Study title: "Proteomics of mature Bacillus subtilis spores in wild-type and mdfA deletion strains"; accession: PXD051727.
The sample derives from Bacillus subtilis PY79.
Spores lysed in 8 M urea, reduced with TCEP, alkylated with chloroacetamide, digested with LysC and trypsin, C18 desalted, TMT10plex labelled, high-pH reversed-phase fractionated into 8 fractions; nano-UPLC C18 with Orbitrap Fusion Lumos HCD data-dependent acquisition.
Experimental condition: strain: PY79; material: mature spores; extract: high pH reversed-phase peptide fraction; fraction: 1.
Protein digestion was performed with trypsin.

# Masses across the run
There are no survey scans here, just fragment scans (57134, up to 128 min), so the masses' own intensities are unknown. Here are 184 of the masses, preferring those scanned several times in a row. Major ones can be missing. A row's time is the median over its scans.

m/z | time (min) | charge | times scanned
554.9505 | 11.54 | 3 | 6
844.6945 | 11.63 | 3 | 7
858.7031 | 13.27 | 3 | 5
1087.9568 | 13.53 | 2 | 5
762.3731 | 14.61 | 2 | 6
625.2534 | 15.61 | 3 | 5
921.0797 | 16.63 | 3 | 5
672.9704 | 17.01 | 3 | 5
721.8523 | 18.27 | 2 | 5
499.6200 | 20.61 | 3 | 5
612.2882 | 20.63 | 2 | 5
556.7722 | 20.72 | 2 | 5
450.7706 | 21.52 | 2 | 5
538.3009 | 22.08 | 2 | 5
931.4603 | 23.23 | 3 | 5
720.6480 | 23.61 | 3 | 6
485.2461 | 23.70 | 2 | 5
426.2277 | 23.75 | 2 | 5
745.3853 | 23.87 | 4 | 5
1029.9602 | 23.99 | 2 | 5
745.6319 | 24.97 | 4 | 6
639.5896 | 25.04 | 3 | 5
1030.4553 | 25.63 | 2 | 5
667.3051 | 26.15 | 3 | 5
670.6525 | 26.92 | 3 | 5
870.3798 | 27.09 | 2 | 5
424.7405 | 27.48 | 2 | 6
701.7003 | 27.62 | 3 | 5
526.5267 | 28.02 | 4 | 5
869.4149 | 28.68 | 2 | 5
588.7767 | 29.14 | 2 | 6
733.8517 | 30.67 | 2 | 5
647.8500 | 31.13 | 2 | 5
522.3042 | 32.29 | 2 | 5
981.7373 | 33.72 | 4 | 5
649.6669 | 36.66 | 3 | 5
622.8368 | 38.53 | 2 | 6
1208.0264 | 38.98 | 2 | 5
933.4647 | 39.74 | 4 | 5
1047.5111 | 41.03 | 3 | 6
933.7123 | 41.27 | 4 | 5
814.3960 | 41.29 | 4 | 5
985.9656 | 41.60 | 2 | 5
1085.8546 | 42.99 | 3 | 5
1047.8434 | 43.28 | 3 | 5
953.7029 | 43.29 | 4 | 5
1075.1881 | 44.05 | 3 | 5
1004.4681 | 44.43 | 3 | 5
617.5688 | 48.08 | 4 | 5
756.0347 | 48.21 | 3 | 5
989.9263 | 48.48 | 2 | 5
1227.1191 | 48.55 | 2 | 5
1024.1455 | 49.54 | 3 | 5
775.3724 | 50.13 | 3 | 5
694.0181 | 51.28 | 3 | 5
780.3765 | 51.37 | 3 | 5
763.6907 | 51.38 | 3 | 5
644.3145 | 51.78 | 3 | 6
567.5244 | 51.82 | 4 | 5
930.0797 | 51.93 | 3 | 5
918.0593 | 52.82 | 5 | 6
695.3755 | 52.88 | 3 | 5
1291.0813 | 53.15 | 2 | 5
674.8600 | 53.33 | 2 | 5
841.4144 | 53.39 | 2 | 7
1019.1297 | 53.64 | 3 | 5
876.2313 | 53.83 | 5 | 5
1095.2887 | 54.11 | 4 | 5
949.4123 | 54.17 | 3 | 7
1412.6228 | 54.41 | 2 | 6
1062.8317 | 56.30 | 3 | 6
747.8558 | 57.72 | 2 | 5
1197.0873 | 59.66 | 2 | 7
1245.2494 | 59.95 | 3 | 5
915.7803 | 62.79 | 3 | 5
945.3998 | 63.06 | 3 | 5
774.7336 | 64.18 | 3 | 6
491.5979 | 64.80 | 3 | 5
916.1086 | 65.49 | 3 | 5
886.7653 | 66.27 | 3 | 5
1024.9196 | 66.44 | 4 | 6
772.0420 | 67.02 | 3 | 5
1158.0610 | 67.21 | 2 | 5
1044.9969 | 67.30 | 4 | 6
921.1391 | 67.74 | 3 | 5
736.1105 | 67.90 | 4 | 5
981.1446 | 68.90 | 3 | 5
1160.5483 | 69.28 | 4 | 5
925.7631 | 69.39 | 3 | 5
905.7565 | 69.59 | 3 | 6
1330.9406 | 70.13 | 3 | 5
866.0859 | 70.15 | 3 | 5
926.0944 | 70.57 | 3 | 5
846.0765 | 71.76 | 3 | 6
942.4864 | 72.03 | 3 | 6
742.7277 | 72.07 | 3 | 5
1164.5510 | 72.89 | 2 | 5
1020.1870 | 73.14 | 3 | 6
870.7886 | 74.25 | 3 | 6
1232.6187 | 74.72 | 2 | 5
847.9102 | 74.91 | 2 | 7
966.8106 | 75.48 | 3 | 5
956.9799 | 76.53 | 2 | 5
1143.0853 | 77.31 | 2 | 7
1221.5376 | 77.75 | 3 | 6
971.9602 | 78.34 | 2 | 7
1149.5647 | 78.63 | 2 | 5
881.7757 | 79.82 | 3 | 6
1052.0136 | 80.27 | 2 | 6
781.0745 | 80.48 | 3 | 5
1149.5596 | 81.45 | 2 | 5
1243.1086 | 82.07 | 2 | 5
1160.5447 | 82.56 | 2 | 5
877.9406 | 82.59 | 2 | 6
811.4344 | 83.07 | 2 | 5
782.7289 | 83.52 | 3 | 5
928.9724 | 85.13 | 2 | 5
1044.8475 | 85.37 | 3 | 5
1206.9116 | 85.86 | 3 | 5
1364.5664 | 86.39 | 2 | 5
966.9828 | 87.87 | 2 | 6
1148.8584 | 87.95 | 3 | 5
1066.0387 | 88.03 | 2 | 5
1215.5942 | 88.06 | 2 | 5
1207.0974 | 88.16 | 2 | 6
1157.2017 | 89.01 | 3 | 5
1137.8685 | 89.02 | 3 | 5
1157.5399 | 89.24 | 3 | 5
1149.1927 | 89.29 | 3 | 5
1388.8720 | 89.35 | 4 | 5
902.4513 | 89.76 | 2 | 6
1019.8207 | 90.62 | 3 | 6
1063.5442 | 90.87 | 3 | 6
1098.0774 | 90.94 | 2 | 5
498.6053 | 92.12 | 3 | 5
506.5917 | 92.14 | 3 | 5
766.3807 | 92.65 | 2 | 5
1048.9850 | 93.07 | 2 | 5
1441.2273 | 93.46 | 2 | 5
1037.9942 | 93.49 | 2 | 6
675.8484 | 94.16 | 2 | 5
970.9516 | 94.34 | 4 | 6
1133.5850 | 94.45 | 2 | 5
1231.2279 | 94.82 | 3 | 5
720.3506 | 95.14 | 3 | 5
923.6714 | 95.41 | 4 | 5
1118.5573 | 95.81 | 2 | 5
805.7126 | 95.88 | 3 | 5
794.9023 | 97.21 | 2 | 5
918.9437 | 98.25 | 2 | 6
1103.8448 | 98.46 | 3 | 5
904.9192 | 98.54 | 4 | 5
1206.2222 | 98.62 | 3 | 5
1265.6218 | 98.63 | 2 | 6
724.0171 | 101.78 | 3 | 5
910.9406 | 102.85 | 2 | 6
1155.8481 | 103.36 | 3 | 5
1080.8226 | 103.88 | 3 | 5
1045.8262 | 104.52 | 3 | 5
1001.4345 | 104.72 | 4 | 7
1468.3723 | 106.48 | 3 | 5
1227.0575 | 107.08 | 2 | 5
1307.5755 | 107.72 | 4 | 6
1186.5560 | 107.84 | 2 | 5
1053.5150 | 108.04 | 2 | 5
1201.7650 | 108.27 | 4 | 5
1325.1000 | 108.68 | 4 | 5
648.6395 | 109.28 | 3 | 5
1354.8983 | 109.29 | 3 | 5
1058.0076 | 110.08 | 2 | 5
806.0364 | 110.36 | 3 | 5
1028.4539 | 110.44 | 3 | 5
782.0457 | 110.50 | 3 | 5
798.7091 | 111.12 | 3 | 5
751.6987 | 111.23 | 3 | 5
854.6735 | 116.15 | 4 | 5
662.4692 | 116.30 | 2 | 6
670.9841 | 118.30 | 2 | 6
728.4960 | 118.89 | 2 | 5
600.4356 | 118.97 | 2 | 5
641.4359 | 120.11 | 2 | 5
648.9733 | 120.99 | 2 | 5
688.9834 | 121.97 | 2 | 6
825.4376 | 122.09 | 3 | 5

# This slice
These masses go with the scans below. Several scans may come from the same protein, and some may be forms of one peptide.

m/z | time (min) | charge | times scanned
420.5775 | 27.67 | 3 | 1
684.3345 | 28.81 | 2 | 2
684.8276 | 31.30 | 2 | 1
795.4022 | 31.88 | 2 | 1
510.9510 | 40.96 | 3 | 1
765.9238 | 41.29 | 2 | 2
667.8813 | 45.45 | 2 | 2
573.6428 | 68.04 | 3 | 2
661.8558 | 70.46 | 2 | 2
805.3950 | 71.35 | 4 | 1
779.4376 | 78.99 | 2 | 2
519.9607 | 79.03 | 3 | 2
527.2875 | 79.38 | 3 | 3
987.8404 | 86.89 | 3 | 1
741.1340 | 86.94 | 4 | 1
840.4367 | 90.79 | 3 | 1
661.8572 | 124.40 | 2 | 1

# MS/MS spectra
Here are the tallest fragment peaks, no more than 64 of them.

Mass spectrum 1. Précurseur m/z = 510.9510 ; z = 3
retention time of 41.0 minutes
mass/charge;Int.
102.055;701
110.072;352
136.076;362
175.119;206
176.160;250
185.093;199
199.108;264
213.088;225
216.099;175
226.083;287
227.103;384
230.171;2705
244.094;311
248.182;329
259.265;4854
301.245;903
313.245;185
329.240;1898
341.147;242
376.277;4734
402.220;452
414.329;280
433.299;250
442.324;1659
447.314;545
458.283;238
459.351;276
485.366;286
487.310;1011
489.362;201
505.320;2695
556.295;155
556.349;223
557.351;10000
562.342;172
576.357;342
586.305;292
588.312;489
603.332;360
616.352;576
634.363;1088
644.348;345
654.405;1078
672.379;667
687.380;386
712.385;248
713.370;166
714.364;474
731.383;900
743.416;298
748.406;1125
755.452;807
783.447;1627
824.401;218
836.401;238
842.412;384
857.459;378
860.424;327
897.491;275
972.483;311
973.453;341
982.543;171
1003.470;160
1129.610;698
Peptide: (+229.16)-VIDPENEEK(+229.16)
Probability correct: 0.99
Fragment matches: 102.055 -> immonium E | 185.093 -> internal-DP-CO | 199.108 -> internal-PE-CO | 213.088 -> internal-DP | 216.099 -> internal-EN-CO | 226.083 -> internal-EN-H2O | 227.103 -> internal-PE | 230.171 -> intact tag | 244.094 -> internal-EN | 301.245 -> a1+ | 329.240 -> b1+ | 341.147 -> internal-PEN | 376.277 -> y1+ | 414.329 -> a2+ | 442.324 -> b2+ | 487.310 -> y2-H2O+ | 505.320 -> y2+ | 557.351 -> b3+ | 616.352 -> y3-H2O+ | 634.363 -> y3+ | 654.405 -> b4+ | 731.383 -> y4-NH3+ | 748.406 -> y4+ | 755.452 -> a5+ | 783.447 -> b5+ | 860.424 -> y5-NH3+ | 897.491 -> b6+
Likely also present: (+229.16)-EVVDANVEAK(+229.16), charge 3, m/z 511.30; its peaks: 447.314 -> y2+ | 458.283 -> b2+ | 576.357 -> y3+ | 672.379 -> b4+ | 743.416 -> b5+ | 857.459 -> b6+

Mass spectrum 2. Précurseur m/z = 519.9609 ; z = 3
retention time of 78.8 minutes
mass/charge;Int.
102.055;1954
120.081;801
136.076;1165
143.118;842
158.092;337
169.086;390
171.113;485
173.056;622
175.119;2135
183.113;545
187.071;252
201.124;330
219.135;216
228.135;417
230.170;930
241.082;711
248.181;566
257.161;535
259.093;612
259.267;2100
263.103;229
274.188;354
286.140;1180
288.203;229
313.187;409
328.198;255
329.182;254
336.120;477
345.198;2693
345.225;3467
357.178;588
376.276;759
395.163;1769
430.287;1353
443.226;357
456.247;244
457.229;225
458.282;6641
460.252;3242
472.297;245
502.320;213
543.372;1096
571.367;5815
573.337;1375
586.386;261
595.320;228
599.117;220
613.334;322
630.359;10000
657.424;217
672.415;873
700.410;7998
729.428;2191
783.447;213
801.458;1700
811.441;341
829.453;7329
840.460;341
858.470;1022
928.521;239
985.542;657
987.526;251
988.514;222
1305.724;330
Peptide: (+229.16)-DLIEEVGLDAVR
Probability correct: 0.99
Fragment matches: 102.055 -> immonium E | 143.118 -> internal-GL-CO | 158.092 -> y1-NH3+ | 171.113 -> internal-GL | 175.119 -> y1+ | 187.071 -> internal-DA | 230.170 -> intact tag | 241.082 -> internal-EE-H2O | 257.161 -> y2-NH3+ | 259.093 -> internal-EE | 274.188 -> y2+ | 286.140 -> internal-EVG | 328.198 -> y3-NH3+ | 345.198 -> b1+ | 345.225 -> y3+ | 357.178 -> internal-GLDA | 430.287 -> a2+ | 443.226 -> y4-NH3+ | 458.282 -> b2+ | 460.252 -> y4+ | 543.372 -> a3+ | 571.367 -> b3+ | 573.337 -> y5+ | 613.334 -> y6-NH3+ | 630.359 -> y6+ | 672.415 -> a4+ | 700.410 -> b4+ | 729.428 -> y7+ | 801.458 -> a5+ | 811.441 -> b5-H2O+ | 829.453 -> b5+ | 840.460 -> y8-H2O+ | 858.470 -> y8+ | 928.521 -> b6+ | 985.542 -> b7+

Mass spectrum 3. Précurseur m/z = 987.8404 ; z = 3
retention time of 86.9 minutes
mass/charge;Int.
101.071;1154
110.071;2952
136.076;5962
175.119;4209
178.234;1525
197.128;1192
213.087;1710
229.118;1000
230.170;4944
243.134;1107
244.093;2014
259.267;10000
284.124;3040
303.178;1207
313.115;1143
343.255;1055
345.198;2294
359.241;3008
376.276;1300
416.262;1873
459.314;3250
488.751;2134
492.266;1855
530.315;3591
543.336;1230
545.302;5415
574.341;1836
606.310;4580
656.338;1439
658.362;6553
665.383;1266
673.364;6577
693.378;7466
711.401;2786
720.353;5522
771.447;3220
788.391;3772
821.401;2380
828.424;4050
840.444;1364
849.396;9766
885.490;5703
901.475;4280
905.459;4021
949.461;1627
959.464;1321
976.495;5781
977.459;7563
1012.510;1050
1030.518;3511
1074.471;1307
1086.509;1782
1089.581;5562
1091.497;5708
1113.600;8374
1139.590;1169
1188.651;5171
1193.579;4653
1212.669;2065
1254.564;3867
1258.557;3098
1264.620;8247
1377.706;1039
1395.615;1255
Peptide: (+229.16)-IAEDLNLDVIQLHGDEEPADADALR
Probability correct: 0.99
Fragment matches: 101.071 -> immonium Q | 110.071 -> immonium H | 175.119 -> y1+ | 230.170 -> intact tag | 284.124 -> internal-PAD | 343.255 -> b1+ | 359.241 -> y3+ | 543.336 -> b3+ | 545.302 -> y5+ | 658.362 -> b4+ | 771.447 -> b5+ | 828.424 -> y8+ | 885.490 -> b6+ | 1086.509 -> y10+ | 1113.600 -> b8+ | 1212.669 -> b9+ | 1258.557 -> y12+ | 1395.615 -> y13+
Likely also present: (+229.16)-DFNNEQNYSDQIAYEIDQEIQR, charge 3, m/z 987.79; its peaks: 303.178 -> y2+ | 416.262 -> y3+ | 492.266 -> b2+ | 606.310 -> b3+ | 673.364 -> y5+ | 720.353 -> b4+ | 788.391 -> y6+ | 849.396 -> b5+ | 901.475 -> y7+ | 977.459 -> b6+ | 1030.518 -> y8+ | 1091.497 -> b7+ | 1193.579 -> y9+ | 1254.564 -> b8+ | 1264.620 -> y10+ | 1377.706 -> y11+

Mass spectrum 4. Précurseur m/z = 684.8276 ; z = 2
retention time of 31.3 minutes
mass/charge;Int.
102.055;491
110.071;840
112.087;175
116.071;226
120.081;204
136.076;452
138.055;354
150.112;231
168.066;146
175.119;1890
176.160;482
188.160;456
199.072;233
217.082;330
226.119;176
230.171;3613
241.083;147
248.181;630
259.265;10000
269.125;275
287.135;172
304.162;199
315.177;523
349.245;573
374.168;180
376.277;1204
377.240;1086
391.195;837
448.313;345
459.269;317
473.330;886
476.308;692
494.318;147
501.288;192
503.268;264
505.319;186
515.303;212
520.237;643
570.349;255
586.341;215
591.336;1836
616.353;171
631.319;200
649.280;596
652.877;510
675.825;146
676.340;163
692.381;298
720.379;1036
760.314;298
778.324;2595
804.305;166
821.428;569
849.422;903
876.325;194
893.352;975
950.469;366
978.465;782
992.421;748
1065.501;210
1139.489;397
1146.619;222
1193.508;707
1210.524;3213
Peptide: (+229.16)-FVN(+0.98)EEESER
Probability correct: 0.99
Fragment matches: 102.055 -> immonium E | 112.087 -> immonium R-NH3 | 120.081 -> immonium F | 175.119 -> y1+ | 230.171 -> intact tag | 287.135 -> y2-NH3+ | 304.162 -> y2+ | 349.245 -> a1+ | 374.168 -> y3-NH3+ | 377.240 -> b1+ | 391.195 -> y3+ | 448.313 -> a2+ | 476.308 -> b2+ | 520.237 -> y4+ | 591.336 -> b3+ | 649.280 -> y5+ | 675.825 -> precursor-H2O++ | 692.381 -> a4+ | 720.379 -> b4+ | 760.314 -> y6-H2O+ | 778.324 -> y6+ | 821.428 -> a5+ | 849.422 -> b5+ | 876.325 -> y7-NH3+ | 893.352 -> y7+ | 950.469 -> a6+ | 978.465 -> b6+ | 992.421 -> y8+ | 1065.501 -> b7+

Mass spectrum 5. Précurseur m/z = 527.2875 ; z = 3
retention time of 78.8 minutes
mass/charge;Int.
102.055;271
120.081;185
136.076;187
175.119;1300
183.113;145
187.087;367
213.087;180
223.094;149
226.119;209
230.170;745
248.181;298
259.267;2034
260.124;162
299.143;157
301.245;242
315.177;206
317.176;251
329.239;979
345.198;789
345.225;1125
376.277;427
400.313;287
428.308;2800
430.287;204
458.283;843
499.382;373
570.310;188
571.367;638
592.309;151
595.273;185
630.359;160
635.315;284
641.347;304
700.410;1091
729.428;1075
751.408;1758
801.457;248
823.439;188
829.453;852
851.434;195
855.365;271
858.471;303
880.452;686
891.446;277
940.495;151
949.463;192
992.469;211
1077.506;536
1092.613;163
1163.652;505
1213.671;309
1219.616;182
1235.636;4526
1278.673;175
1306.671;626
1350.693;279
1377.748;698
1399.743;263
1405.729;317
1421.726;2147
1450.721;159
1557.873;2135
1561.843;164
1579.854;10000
Relative to scan 2, the neutral mass is about 21.98 Da heavier. Recurring here: that scan's b1+, b2+, b3+, b4+, y1+, y3+, y6+ and y7+. Shifted by that mass: scan 2's b5+ to 851.434, y8+ to 880.452.
Peptide: (+229.16)-DLIEEVGLDAVR plus a sodium ion in place of a proton (+21.982 Da), site not determined
Probability correct: 0.90
Fragment matches: 102.055 -> immonium E | 175.119 -> y1+ | 230.170 -> intact tag | 345.198 -> b1+ | 345.225 -> y3+ | 430.287 -> a2+ | 458.283 -> b2+ | 571.367 -> b3+ | 630.359 -> y6+ | 700.410 -> b4+ | 729.428 -> y7+ | 823.439 -> a5+ | 851.434 -> b5+ | 880.452 -> y8+ | 992.469 -> y9-NH3+ | 1235.636 -> b9+ | 1278.673 -> a10+ | 1306.671 -> b10+ | 1377.748 -> a11+ | 1405.729 -> b11+ | 1579.854 -> precursor+

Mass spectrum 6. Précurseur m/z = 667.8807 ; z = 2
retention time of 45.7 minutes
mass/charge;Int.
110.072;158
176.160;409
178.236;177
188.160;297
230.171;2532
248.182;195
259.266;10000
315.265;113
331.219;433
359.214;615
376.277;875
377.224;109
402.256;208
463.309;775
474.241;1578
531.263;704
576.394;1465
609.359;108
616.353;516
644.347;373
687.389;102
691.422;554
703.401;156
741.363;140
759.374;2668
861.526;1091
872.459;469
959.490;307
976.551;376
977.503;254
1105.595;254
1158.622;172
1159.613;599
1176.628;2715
Peptide: (+229.16)-EDGTVDIK(+229.16)
Probability correct: 0.95
Fragment matches: 230.171 -> intact tag | 331.219 -> a1+ | 359.214 -> b1+ | 376.277 -> y1+ | 474.241 -> b2+ | 531.263 -> b3+ | 861.526 -> y6+ | 959.490 -> b7+ | 976.551 -> y7+

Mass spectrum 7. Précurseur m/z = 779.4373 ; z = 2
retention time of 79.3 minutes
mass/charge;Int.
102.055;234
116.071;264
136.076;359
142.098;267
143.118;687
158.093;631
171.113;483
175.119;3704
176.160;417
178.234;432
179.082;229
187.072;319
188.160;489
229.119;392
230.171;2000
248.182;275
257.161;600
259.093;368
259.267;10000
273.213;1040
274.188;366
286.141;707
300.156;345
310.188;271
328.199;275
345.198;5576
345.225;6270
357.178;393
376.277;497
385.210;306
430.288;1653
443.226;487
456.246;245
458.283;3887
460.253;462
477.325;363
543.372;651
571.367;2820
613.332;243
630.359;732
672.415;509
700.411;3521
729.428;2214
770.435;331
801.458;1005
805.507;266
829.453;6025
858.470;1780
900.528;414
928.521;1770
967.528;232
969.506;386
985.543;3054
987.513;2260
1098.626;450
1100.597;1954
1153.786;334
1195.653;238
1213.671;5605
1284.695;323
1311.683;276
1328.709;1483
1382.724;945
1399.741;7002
Same neutral mass as scan 2, in a different charge state and at about the same time. Recurring here: that scan's b7+, y1+, y2+, y3+, y4+, y6+, y7+ and y8+.
Peptide: (+229.16)-DLIEEVGLDAVR
Probability correct: 0.99
Fragment matches: 102.055 -> immonium E | 143.118 -> internal-GL-CO | 158.093 -> y1-NH3+ | 171.113 -> internal-GL | 175.119 -> y1+ | 187.072 -> internal-DA | 229.119 -> internal-EV | 230.171 -> intact tag | 257.161 -> y2-NH3+ | 259.093 -> internal-EE | 274.188 -> y2+ | 286.141 -> internal-EVG | 300.156 -> internal-LDA | 328.199 -> y3-NH3+ | 345.198 -> b1+ | 345.225 -> y3+ | 357.178 -> internal-GLDA | 385.210 -> internal-VGLD | 430.288 -> a2+ | 443.226 -> y4-NH3+ | 458.283 -> b2+ | 460.253 -> y4+ | 543.372 -> a3+ | 571.367 -> b3+ | 613.332 -> y6-NH3+ | 630.359 -> y6+ | 672.415 -> a4+ | 700.411 -> b4+ | 729.428 -> y7+ | 770.435 -> precursor-H2O++ | 801.458 -> a5+ | 829.453 -> b5+ | 858.470 -> y8+ | 900.528 -> a6+ | 928.521 -> b6+ | 967.528 -> b7-H2O+ | 969.506 -> y9-H2O+ | 985.543 -> b7+ | 987.513 -> y9+ | 1098.626 -> b8+ | 1100.597 -> y10+ | 1195.653 -> b9-H2O+ | 1284.695 -> b10+

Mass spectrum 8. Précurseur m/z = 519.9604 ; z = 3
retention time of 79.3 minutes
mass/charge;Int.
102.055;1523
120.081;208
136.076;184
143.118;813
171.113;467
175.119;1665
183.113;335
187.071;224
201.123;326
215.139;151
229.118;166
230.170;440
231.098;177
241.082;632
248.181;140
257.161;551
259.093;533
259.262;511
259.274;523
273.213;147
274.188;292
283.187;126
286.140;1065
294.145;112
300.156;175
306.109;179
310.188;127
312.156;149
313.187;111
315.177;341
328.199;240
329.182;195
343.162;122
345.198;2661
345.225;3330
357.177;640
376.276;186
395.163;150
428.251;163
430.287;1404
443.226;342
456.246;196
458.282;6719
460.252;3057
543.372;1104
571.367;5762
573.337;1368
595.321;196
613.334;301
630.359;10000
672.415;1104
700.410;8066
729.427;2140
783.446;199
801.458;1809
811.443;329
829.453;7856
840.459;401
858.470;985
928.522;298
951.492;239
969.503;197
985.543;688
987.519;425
Same neutral mass as scan 7, at another charge and at about the same time. Shared peaks include that scan's y1+, y2+, y3+, y4+, y6+, y7+, y8+ and y9+.
Peptide: (+229.16)-DLIEEVGLDAVR
Probability correct: 0.99
Fragment matches: 102.055 -> immonium E | 143.118 -> internal-GL-CO | 171.113 -> internal-GL | 175.119 -> y1+ | 187.071 -> internal-DA | 201.123 -> internal-EV-CO | 229.118 -> internal-EV | 230.170 -> intact tag | 231.098 -> internal-EE-CO | 241.082 -> internal-EE-H2O | 257.161 -> y2-NH3+ | 259.093 -> internal-EE | 274.188 -> y2+ | 286.140 -> internal-EVG | 300.156 -> internal-LDA | 328.199 -> y3-NH3+ | 345.198 -> b1+ | 345.225 -> y3+ | 357.177 -> internal-GLDA | 430.287 -> a2+ | 443.226 -> y4-NH3+ | 458.282 -> b2+ | 460.252 -> y4+ | 543.372 -> a3+ | 571.367 -> b3+ | 573.337 -> y5+ | 613.334 -> y6-NH3+ | 630.359 -> y6+ | 672.415 -> a4+ | 700.410 -> b4+ | 729.427 -> y7+ | 801.458 -> a5+ | 811.443 -> b5-H2O+ | 829.453 -> b5+ | 840.459 -> y8-H2O+ | 858.470 -> y8+ | 928.522 -> b6+ | 969.503 -> y9-H2O+ | 985.543 -> b7+ | 987.519 -> y9+

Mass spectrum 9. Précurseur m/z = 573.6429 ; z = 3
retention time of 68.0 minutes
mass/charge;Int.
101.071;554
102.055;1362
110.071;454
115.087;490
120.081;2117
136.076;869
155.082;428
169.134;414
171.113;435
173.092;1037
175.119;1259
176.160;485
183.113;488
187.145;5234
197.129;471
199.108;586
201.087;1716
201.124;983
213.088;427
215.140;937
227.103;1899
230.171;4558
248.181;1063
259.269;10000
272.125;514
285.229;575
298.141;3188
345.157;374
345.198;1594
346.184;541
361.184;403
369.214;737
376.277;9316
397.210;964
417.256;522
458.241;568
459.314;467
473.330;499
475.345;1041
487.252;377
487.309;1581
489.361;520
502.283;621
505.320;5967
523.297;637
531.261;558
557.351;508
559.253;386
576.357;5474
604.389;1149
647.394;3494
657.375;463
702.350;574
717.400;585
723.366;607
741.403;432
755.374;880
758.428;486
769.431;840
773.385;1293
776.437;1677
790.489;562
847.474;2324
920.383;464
Peptide: TIGGFPEAVAEAAEK(+229.16)
Probability correct: 0.99
Fragment matches: 102.055 -> immonium E | 120.081 -> immonium F | 171.113 -> internal-IG | 173.092 -> internal-EA-CO | 187.145 -> a2+ | 197.129 -> b2-H2O+ | 199.108 -> internal-PE-CO | 201.087 -> internal-EA | 215.140 -> b2+ | 227.103 -> internal-PE | 230.171 -> intact tag | 272.125 -> internal-AEA | 298.141 -> internal-PEA | 376.277 -> y1+ | 397.210 -> internal-PEAV | 458.241 -> b5-H2O+ | 487.309 -> y2-H2O+ | 505.320 -> y2+ | 576.357 -> y3+ | 647.394 -> y4+ | 702.350 -> b7+ | 755.374 -> b8-H2O+ | 758.428 -> y5-H2O+ | 773.385 -> b8+ | 776.437 -> y5+ | 847.474 -> y6+

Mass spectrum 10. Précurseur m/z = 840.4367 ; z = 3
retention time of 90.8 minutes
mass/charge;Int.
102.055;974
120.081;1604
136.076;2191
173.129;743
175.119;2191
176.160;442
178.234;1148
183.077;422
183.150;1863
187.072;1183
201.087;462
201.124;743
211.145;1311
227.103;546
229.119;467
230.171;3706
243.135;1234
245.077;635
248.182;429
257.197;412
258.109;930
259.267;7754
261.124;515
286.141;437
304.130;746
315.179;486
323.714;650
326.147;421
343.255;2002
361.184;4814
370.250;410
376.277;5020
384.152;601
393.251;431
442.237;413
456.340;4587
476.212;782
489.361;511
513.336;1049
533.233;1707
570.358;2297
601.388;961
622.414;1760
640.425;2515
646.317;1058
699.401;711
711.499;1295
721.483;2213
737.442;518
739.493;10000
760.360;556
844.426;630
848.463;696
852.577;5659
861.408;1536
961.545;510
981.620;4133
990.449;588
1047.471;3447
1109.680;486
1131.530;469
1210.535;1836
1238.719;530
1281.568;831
Peptide: (+229.16)-LIPSVLEAGEAYGETNIGN(+0.98)GER
Probability correct: 0.99
Fragment matches: 102.055 -> immonium E | 136.076 -> immonium Y | 175.119 -> y1+ | 183.077 -> internal-EA-H2O | 183.150 -> internal-IP-CO | 187.072 -> internal-GE | 201.087 -> internal-EA | 211.145 -> internal-IP | 230.171 -> intact tag | 243.135 -> internal-LE | 258.109 -> internal-EAG | 286.141 -> internal-IGN(+0.98) | 343.255 -> b1+ | 361.184 -> y3+ | 456.340 -> b2+ | 476.212 -> y4+ | 533.233 -> y5+ | 622.414 -> b4-H2O+ | 640.425 -> b4+ | 646.317 -> y6+ | 711.499 -> a5+ | 721.483 -> b5-H2O+ | 739.493 -> b5+ | 760.360 -> y7+ | 852.577 -> b6+ | 861.408 -> y8+ | 981.620 -> b7+ | 990.449 -> y9+ | 1047.471 -> y10+ | 1109.680 -> b9+ | 1210.535 -> y11+ | 1238.719 -> b10+ | 1281.568 -> y12+

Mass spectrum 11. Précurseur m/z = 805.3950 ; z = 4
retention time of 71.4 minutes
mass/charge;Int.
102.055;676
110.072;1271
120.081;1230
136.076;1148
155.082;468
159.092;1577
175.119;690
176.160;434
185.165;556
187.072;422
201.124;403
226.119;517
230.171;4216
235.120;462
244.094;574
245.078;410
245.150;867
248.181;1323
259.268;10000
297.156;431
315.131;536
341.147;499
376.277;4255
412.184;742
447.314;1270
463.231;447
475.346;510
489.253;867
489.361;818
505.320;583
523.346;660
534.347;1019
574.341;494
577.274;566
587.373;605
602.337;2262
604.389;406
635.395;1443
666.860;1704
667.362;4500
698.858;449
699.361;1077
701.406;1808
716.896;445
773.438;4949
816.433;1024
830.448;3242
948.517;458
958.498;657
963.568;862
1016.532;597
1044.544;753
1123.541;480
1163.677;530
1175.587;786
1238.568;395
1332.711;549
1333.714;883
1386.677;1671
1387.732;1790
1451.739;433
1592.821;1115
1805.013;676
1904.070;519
Peptide: (+229.16)-DGSIVEWTGDEDADTPHSITNITSAK(+229.16) picked at isotope +1
Probability correct: 0.85
Could also be: none of these, probability 0.15
Fragment matches: 102.055 -> immonium E | 110.072 -> immonium H | 159.092 -> immonium W | 230.171 -> intact tag | 376.277 -> y1+ | 447.314 -> y2+ | 489.253 -> b3+ | 534.347 -> y3+ | 574.341 -> a4+ | 602.337 -> b4+ | 635.395 -> y4+ | 701.406 -> b5+ | 830.448 -> b6+ | 963.568 -> y7+ | 1016.532 -> b7+ | 1163.677 -> y9+

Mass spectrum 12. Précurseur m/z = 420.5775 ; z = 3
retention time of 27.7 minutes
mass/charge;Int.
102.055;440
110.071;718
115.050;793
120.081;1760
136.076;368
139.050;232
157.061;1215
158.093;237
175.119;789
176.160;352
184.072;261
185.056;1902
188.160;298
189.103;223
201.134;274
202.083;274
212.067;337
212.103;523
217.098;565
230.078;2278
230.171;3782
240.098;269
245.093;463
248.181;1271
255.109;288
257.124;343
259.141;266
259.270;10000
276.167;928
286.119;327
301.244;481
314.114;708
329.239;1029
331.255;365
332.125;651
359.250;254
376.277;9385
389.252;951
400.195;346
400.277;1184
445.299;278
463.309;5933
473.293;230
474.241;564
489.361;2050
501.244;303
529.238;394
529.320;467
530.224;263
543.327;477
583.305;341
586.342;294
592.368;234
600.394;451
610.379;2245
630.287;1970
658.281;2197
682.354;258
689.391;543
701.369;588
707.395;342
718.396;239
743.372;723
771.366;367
Peptide: no peptide assigned

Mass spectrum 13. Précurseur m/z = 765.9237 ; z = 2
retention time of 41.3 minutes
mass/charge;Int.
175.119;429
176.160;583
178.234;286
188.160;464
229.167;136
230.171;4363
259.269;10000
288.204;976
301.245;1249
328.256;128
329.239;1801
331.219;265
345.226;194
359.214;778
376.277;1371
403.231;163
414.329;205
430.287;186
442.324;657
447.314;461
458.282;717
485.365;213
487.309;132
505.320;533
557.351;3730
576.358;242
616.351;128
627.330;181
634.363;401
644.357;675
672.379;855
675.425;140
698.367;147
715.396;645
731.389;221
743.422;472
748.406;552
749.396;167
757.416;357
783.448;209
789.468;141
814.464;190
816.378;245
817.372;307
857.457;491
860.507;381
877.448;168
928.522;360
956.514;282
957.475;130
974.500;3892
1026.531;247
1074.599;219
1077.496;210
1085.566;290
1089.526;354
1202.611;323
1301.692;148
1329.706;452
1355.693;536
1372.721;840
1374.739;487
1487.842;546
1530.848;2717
The same neutral mass as scan 1, in a different charge state and at about the same time. The peaks in common include that scan's b1+, b2+, b3+, b5+, y1+, y2+, y3+ and y4+.
Peptide: (+229.16)-VIDPENEEK(+229.16)
Probability correct: 0.99
Fragment matches: 230.171 -> intact tag | 301.245 -> a1+ | 329.239 -> b1+ | 376.277 -> y1+ | 414.329 -> a2+ | 442.324 -> b2+ | 487.309 -> y2-H2O+ | 505.320 -> y2+ | 557.351 -> b3+ | 616.351 -> y3-H2O+ | 634.363 -> y3+ | 748.406 -> y4+ | 757.416 -> precursor-NH3++ | 783.448 -> b5+ | 877.448 -> y5+ | 957.475 -> y6-NH3+ | 974.500 -> y6+ | 1026.531 -> b7+ | 1089.526 -> y7+ | 1202.611 -> y8+ | 1530.848 -> precursor+

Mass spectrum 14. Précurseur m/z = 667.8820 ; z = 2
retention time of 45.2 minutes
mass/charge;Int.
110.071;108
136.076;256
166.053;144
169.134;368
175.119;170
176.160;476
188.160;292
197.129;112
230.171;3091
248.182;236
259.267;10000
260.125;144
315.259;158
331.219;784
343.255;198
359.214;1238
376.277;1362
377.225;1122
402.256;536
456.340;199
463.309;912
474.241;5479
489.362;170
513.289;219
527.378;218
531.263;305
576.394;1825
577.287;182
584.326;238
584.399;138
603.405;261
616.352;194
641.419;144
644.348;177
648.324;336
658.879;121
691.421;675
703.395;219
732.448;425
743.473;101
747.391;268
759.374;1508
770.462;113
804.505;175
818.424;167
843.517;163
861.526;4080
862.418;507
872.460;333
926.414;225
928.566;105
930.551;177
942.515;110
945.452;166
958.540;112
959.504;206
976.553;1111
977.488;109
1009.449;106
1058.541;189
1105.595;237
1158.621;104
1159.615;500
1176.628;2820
Same precursor as scan 6. Recurring here: scan 6's b1+, b2+, b3+, y1+, y6+ and y7+.
Peptide: (+229.16)-EDGTVDIK(+229.16)
Probability correct: 0.95
Fragment matches: 230.171 -> intact tag | 331.219 -> a1+ | 359.214 -> b1+ | 376.277 -> y1+ | 474.241 -> b2+ | 489.362 -> y2+ | 531.263 -> b3+ | 658.879 -> precursor-H2O++ | 804.505 -> y5+ | 843.517 -> y6-H2O+ | 861.526 -> y6+ | 958.540 -> y7-H2O+ | 976.553 -> y7+
Likely also present: (+229.16)-M(+15.99)AEAYNM(+15.99)PVENIK(+229.16), charge 3, m/z 667.34; its peaks: 577.287 -> b3+ | 603.405 -> y3+ | 648.324 -> b4+ | 732.448 -> y4+ | 928.566 -> y6+

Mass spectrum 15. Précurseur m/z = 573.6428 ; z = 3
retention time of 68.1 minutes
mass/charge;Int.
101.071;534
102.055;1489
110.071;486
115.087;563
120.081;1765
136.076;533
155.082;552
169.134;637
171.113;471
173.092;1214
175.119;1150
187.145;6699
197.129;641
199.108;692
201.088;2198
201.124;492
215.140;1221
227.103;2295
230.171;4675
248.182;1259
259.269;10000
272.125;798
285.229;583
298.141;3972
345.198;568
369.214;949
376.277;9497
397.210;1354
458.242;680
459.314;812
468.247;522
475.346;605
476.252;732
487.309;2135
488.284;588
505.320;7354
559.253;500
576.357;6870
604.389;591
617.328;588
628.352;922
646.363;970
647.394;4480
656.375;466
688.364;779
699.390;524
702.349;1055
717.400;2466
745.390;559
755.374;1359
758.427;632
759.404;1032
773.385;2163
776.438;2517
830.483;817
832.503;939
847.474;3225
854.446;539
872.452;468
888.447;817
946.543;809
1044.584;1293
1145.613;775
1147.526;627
The same precursor as scan 9 and at about the same time. Shared peaks include scan 9's b7+, b8+, y1+, y2+, y3+, y4+, y5+ and y6+.
Peptide: TIGGFPEAVAEAAEK(+229.16)
Probability correct: 0.99
Fragment matches: 102.055 -> immonium E | 120.081 -> immonium F | 171.113 -> internal-IG | 173.092 -> internal-EA-CO | 187.145 -> a2+ | 197.129 -> b2-H2O+ | 199.108 -> internal-PE-CO | 201.088 -> internal-EA | 215.140 -> b2+ | 227.103 -> internal-PE | 230.171 -> intact tag | 272.125 -> internal-AEA | 298.141 -> internal-PEA | 376.277 -> y1+ | 397.210 -> internal-PEAV | 458.242 -> b5-H2O+ | 468.247 -> internal-PEAVA | 476.252 -> b5+ | 487.309 -> y2-H2O+ | 505.320 -> y2+ | 576.357 -> y3+ | 647.394 -> y4+ | 702.349 -> b7+ | 745.390 -> a8+ | 755.374 -> b8-H2O+ | 758.427 -> y5-H2O+ | 759.404 -> y5-NH3+ | 773.385 -> b8+ | 776.438 -> y5+ | 847.474 -> y6+ | 854.446 -> b9-H2O+ | 872.452 -> b9+ | 946.543 -> y7+

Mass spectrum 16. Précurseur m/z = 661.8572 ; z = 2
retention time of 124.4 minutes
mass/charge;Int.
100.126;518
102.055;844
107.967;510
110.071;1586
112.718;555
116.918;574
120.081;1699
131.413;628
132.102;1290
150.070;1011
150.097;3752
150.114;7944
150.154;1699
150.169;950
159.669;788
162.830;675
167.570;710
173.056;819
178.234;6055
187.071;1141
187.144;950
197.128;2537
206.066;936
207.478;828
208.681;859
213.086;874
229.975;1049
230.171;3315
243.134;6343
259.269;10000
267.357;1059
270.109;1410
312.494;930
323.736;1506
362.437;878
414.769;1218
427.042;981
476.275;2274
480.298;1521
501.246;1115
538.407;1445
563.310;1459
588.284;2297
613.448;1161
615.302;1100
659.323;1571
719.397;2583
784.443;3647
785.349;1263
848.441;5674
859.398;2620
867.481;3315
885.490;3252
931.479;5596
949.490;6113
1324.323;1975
Peptide: (+229.16)-VM(+15.99)SVGETIEL
Probability correct: 0.99
Fragment matches: 102.055 -> immonium E | 132.102 -> y1+ | 230.171 -> intact tag | 243.134 -> y2-H2O+ | 476.275 -> b2+ | 563.310 -> b3+ | 719.397 -> b5+ | 784.443 -> b6-CH4SO+ | 848.441 -> b6+ | 885.490 -> b7-CH4SO+ | 931.479 -> b7-H2O+ | 949.490 -> b7+

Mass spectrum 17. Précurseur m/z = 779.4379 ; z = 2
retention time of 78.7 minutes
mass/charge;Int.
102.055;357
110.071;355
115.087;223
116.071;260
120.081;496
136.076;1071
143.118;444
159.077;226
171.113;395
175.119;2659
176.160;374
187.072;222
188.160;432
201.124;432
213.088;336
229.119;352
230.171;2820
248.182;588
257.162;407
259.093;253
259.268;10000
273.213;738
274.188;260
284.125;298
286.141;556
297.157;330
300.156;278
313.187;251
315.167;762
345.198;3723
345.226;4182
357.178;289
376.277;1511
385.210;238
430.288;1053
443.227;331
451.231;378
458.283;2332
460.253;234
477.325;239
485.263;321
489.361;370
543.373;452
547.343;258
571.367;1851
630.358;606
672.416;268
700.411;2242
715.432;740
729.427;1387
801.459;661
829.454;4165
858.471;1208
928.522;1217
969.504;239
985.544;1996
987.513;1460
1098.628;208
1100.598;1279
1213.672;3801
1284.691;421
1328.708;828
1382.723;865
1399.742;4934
Same neutral mass as scan 2, at another charge and at about the same time. The peaks in common include that scan's b7+, y1+, y2+, y3+, y4+, y6+, y7+ and y8+.
Peptide: (+229.16)-DLIEEVGLDAVR
Probability correct: 0.99
Fragment matches: 102.055 -> immonium E | 143.118 -> internal-GL-CO | 159.077 -> internal-DA-CO | 171.113 -> internal-GL | 175.119 -> y1+ | 187.072 -> internal-DA | 201.124 -> internal-EV-CO | 229.119 -> internal-EV | 230.171 -> intact tag | 257.162 -> y2-NH3+ | 259.093 -> internal-EE | 274.188 -> y2+ | 286.141 -> internal-EVG | 300.156 -> internal-LDA | 345.198 -> b1+ | 345.226 -> y3+ | 357.178 -> internal-GLDA | 385.210 -> internal-VGLD | 430.288 -> a2+ | 443.227 -> y4-NH3+ | 458.283 -> b2+ | 460.253 -> y4+ | 485.263 -> internal-LIEE | 543.373 -> a3+ | 571.367 -> b3+ | 630.358 -> y6+ | 672.416 -> a4+ | 700.411 -> b4+ | 729.427 -> y7+ | 801.459 -> a5+ | 829.454 -> b5+ | 858.471 -> y8+ | 928.522 -> b6+ | 969.504 -> y9-H2O+ | 985.544 -> b7+ | 987.513 -> y9+ | 1098.628 -> b8+ | 1100.598 -> y10+ | 1284.691 -> b10+

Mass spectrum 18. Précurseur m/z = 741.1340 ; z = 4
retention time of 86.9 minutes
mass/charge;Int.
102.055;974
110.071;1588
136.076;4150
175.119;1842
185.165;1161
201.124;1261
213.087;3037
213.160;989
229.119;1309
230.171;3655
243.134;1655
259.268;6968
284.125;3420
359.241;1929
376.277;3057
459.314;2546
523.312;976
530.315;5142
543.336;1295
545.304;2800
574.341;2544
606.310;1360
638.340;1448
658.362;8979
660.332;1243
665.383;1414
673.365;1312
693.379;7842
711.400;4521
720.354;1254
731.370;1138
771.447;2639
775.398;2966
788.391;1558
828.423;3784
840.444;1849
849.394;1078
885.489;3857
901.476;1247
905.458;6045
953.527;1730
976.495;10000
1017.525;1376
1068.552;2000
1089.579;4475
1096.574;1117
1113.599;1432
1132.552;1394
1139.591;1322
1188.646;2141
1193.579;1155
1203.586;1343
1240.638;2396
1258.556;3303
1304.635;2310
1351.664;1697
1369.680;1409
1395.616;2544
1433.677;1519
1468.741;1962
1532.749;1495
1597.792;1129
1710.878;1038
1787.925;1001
The same neutral mass as scan 3, in a different charge state and at about the same time. Shared peaks include that scan's b6+, b8+, y1+, y3+, y5+, y8+, y12+ and y13+.
Peptide: (+229.16)-IAEDLNLDVIQLHGDEEPADADALR
Probability correct: 0.90
Fragment matches: 102.055 -> immonium E | 110.071 -> immonium H | 175.119 -> y1+ | 230.171 -> intact tag | 284.125 -> internal-PAD | 359.241 -> y3+ | 543.336 -> b3+ | 545.304 -> y5+ | 658.362 -> b4+ | 660.332 -> y6+ | 731.370 -> y7+ | 771.447 -> b5+ | 828.423 -> y8+ | 885.489 -> b6+ | 1096.574 -> b8-NH3+ | 1113.599 -> b8+ | 1258.556 -> y12+ | 1395.616 -> y13+
Likely also present: (+229.16)-DFNNEQNYSDQIAYEIDQEIQR, charge 4, m/z 741.10; its peaks: 606.310 -> b3+ | 673.365 -> y5+ | 720.354 -> b4+ | 788.391 -> y6+ | 849.394 -> b5+ | 901.476 -> y7+ | 1193.579 -> y9+

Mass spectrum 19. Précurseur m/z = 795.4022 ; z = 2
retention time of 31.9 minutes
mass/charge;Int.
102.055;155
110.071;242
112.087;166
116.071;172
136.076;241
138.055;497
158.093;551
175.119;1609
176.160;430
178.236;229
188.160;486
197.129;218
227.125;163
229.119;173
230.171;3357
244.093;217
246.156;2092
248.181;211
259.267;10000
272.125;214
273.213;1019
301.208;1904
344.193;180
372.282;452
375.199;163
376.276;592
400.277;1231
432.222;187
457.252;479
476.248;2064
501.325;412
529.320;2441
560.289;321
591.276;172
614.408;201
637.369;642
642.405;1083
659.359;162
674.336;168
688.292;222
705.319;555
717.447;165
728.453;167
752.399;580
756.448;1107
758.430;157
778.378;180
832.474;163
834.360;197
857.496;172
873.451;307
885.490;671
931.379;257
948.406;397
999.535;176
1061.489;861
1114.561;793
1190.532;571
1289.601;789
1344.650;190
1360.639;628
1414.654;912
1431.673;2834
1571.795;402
Peptide: (+229.16)-AVELNENDTEAR
Probability correct: 0.99
Fragment matches: 102.055 -> immonium E | 112.087 -> immonium R-NH3 | 158.093 -> y1-NH3+ | 175.119 -> y1+ | 229.119 -> internal-VE | 230.171 -> intact tag | 244.093 -> internal-NE | 246.156 -> y2+ | 273.213 -> a1+ | 301.208 -> b1+ | 372.282 -> a2+ | 375.199 -> y3+ | 400.277 -> b2+ | 476.248 -> y4+ | 501.325 -> a3+ | 529.320 -> b3+ | 591.276 -> y5+ | 614.408 -> a4+ | 642.405 -> b4+ | 688.292 -> y6-NH3+ | 705.319 -> y6+ | 728.453 -> a5+ | 756.448 -> b5+ | 834.360 -> y7+ | 857.496 -> a6+ | 885.490 -> b6+ | 931.379 -> y8-NH3+ | 948.406 -> y8+ | 999.535 -> b7+ | 1061.489 -> y9+ | 1114.561 -> b8+ | 1190.532 -> y10+ | 1289.601 -> y11+ | 1344.650 -> b10+

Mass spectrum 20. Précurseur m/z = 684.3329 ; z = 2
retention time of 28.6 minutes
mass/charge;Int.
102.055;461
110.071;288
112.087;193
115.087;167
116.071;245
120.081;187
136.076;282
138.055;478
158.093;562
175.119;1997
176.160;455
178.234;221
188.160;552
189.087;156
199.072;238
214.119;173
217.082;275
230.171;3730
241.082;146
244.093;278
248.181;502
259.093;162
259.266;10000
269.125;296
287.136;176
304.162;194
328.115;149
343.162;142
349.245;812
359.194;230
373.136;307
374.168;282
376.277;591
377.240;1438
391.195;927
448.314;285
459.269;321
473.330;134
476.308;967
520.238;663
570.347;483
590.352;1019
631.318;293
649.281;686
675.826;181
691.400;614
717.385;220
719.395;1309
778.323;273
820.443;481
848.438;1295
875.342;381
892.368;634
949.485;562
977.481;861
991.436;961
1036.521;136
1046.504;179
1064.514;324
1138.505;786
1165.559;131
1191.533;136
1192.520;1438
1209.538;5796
Relative to scan 4, this peptide measures about 0.99 Da lighter. The peaks in common include scan 4's b1+, b2+, y1+, y2+, y3+, y4+, y5+ and y6+. Moved by the same mass: that scan's b3+ to 590.352, b4+ to 719.395, b5+ to 848.438, b6+ to 977.481, b7+ to 1064.514.
Peptide: (+229.16)-FVNEEESER
Probability correct: 0.99
Fragment matches: 102.055 -> immonium E | 112.087 -> immonium R-NH3 | 120.081 -> immonium F | 158.093 -> y1-NH3+ | 175.119 -> y1+ | 230.171 -> intact tag | 287.136 -> y2-NH3+ | 304.162 -> y2+ | 343.162 -> internal-VNE | 349.245 -> a1+ | 373.136 -> internal-NEE | 374.168 -> y3-NH3+ | 377.240 -> b1+ | 391.195 -> y3+ | 448.314 -> a2+ | 476.308 -> b2+ | 520.238 -> y4+ | 590.352 -> b3+ | 649.281 -> y5+ | 675.826 -> precursor-NH3++ | 691.400 -> a4+ | 719.395 -> b4+ | 778.323 -> y6+ | 820.443 -> a5+ | 848.438 -> b5+ | 875.342 -> y7-NH3+ | 892.368 -> y7+ | 949.485 -> a6+ | 977.481 -> b6+ | 991.436 -> y8+ | 1036.521 -> a7+ | 1046.504 -> b7-H2O+ | 1064.514 -> b7+

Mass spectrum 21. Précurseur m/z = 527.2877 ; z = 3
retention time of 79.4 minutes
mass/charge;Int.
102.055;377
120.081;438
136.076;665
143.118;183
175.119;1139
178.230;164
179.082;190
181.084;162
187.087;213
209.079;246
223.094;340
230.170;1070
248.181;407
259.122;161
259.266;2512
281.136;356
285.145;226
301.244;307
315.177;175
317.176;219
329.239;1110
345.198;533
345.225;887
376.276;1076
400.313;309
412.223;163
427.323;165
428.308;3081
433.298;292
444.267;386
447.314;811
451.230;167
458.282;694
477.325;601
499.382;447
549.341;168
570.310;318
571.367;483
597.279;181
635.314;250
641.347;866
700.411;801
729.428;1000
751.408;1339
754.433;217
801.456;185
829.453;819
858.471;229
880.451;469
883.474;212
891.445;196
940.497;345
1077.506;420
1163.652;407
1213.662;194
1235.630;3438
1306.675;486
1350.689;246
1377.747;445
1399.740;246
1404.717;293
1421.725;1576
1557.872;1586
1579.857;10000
Same precursor as scan 5. Shared peaks include scan 5's b3+, b4+, b9+, b10+, y1+, y3+, y7+ and y8+.
Peptide: (+229.16)-DLIEEVGLDAVR and a sodium ion in place of a proton (+21.982 Da), position not fixed by the fragments
Probability correct: 0.90
Fragment matches: 102.055 -> immonium E | 175.119 -> y1+ | 230.170 -> intact tag | 345.198 -> b1+ | 345.225 -> y3+ | 458.282 -> b2+ | 571.367 -> b3+ | 700.411 -> b4+ | 729.428 -> y7+ | 880.451 -> y8+ | 1235.630 -> b9+ | 1306.675 -> b10+ | 1579.857 -> precursor+

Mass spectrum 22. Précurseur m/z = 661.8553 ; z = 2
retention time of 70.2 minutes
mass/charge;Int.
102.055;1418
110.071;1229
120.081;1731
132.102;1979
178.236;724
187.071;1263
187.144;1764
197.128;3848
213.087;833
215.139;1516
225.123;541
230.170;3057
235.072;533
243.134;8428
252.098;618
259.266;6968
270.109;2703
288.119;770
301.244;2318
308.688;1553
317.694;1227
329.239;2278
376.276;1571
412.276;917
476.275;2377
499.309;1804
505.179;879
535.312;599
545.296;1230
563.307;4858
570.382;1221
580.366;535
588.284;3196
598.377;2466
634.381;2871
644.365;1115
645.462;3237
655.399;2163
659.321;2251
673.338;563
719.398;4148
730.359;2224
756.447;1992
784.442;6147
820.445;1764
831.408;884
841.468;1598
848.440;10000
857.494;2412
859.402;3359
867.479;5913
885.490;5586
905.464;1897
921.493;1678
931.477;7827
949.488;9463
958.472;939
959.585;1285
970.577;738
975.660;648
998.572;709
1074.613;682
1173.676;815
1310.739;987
Same precursor as scan 16, but 54 min earlier. Shared peaks include that scan's b2+, b3+, b5+, b6+, b7+ and y1+.
Peptide: (+229.16)-VM(+15.99)SVGETIEL
Probability correct: 0.99
Fragment matches: 102.055 -> immonium E | 132.102 -> y1+ | 230.170 -> intact tag | 243.134 -> y2-H2O+ | 270.109 -> internal-GET-H2O | 288.119 -> internal-GET | 301.244 -> a1+ | 329.239 -> b1+ | 412.276 -> b2-CH4SO+ | 476.275 -> b2+ | 499.309 -> b3-CH4SO+ | 535.312 -> a3+ | 545.296 -> b3-H2O+ | 563.307 -> b3+ | 598.377 -> b4-CH4SO+ | 644.365 -> b4-H2O+ | 655.399 -> b5-CH4SO+ | 719.398 -> b5+ | 784.442 -> b6-CH4SO+ | 820.445 -> a6+ | 848.440 -> b6+ | 885.490 -> b7-CH4SO+ | 921.493 -> a7+ | 931.477 -> b7-H2O+ | 949.488 -> b7+ | 998.572 -> b8-CH4SO+
Likely also present: (+229.16)-ENDAAEVFIDHVDQADIRK(+229.16), charge 4, m/z 661.60; its peaks: 376.276 -> y1+ | 588.284 -> b3+ | 645.462 -> y3+ | 659.321 -> b4+ | 730.359 -> b5+ | 859.402 -> b6+ | 958.472 -> b7+ | 959.585 -> y6+ | 1074.613 -> y7+ | 1173.676 -> y8+ | 1310.739 -> y9+

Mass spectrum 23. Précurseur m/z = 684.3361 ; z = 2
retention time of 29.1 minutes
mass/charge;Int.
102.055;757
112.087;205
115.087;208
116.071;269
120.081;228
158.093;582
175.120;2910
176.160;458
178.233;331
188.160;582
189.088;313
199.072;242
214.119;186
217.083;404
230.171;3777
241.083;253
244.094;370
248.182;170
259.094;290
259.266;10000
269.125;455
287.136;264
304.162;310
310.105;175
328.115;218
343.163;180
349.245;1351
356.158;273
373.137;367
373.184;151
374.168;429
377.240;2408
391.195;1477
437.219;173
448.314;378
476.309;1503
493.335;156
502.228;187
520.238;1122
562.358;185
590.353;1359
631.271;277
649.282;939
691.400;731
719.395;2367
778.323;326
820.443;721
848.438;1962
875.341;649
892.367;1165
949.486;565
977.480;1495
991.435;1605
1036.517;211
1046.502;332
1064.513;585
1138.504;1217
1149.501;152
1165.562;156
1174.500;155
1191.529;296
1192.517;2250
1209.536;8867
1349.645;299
Same precursor as scan 20. The peaks in common include that scan's y1+, y2+, y3+, y4+, y5+, y6+, y7+ and y8+.
Peptide: (+229.16)-FVNEEESER
Probability correct: 0.99
Fragment matches: 102.055 -> immonium E | 112.087 -> immonium R-NH3 | 120.081 -> immonium F | 158.093 -> y1-NH3+ | 175.120 -> y1+ | 189.088 -> internal-ES-CO | 199.072 -> internal-ES-H2O | 214.119 -> internal-VN | 217.083 -> internal-ES | 230.171 -> intact tag | 241.083 -> internal-EE-H2O | 244.094 -> internal-NE | 259.094 -> internal-EE | 287.136 -> y2-NH3+ | 304.162 -> y2+ | 343.163 -> internal-VNE | 349.245 -> a1+ | 373.137 -> internal-NEE | 373.184 -> y3-H2O+ | 374.168 -> y3-NH3+ | 377.240 -> b1+ | 391.195 -> y3+ | 448.314 -> a2+ | 476.309 -> b2+ | 502.228 -> y4-H2O+ | 520.238 -> y4+ | 562.358 -> a3+ | 590.353 -> b3+ | 631.271 -> y5-H2O+ | 649.282 -> y5+ | 691.400 -> a4+ | 719.395 -> b4+ | 778.323 -> y6+ | 820.443 -> a5+ | 848.438 -> b5+ | 875.341 -> y7-NH3+ | 892.367 -> y7+ | 949.486 -> a6+ | 977.480 -> b6+ | 991.435 -> y8+ | 1036.517 -> a7+ | 1046.502 -> b7-H2O+ | 1064.513 -> b7+

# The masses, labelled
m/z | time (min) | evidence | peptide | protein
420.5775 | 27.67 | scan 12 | unassigned | -
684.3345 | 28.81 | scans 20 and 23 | (+229.16)-FVNEEESER | argS
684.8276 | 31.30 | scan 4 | (+229.16)-FVN(+0.98)EEESER | argS
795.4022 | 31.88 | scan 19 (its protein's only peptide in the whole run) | (+229.16)-AVELNENDTEAR | yrrB (rests on one peptide)
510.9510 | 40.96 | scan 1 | (+229.16)-VIDPENEEK(+229.16) | argS
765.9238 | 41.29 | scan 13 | (+229.16)-VIDPENEEK(+229.16) | argS
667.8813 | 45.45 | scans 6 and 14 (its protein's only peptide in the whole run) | (+229.16)-EDGTVDIK(+229.16) | ytfI (rests on one peptide)
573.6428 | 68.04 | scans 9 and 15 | TIGGFPEAVAEAAEK(+229.16) | argS
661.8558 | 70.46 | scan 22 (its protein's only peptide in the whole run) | (+229.16)-VM(+15.99)SVGETIEL | ytkL (rests on one peptide)
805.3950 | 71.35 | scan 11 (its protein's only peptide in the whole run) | (+229.16)-DGSIVEWTGDEDADTPHSITNITSAK(+229.16) picked at isotope +1 | cutI (rests on one peptide)
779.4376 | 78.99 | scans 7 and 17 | (+229.16)-DLIEEVGLDAVR | argS
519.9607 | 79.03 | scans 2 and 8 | (+229.16)-DLIEEVGLDAVR | argS
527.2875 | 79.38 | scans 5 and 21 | (+229.16)-DLIEEVGLDAVR plus a sodium ion in place of a proton (+21.982 Da), site not determined | argS
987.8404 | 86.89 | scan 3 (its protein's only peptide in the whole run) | (+229.16)-IAEDLNLDVIQLHGDEEPADADALR | trpF (rests on one peptide)
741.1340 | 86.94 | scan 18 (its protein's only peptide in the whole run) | (+229.16)-IAEDLNLDVIQLHGDEEPADADALR | trpF (rests on one peptide)
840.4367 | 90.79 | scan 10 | (+229.16)-LIPSVLEAGEAYGETNIGN(+0.98)GER | argS
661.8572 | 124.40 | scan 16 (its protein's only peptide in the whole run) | (+229.16)-VM(+15.99)SVGETIEL | ytkL (rests on one peptide)

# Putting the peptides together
- Scans 1, 2, 4, 5, 7, 8, 9, 10, 13, 15, 17, 20, 21 and 23: 5 peptides of Arginine--tRNA ligase (argS, P46906). These scans cover residues 103-124, 222-230, 395-406, 478-492 and 518-526 of its 556 residues.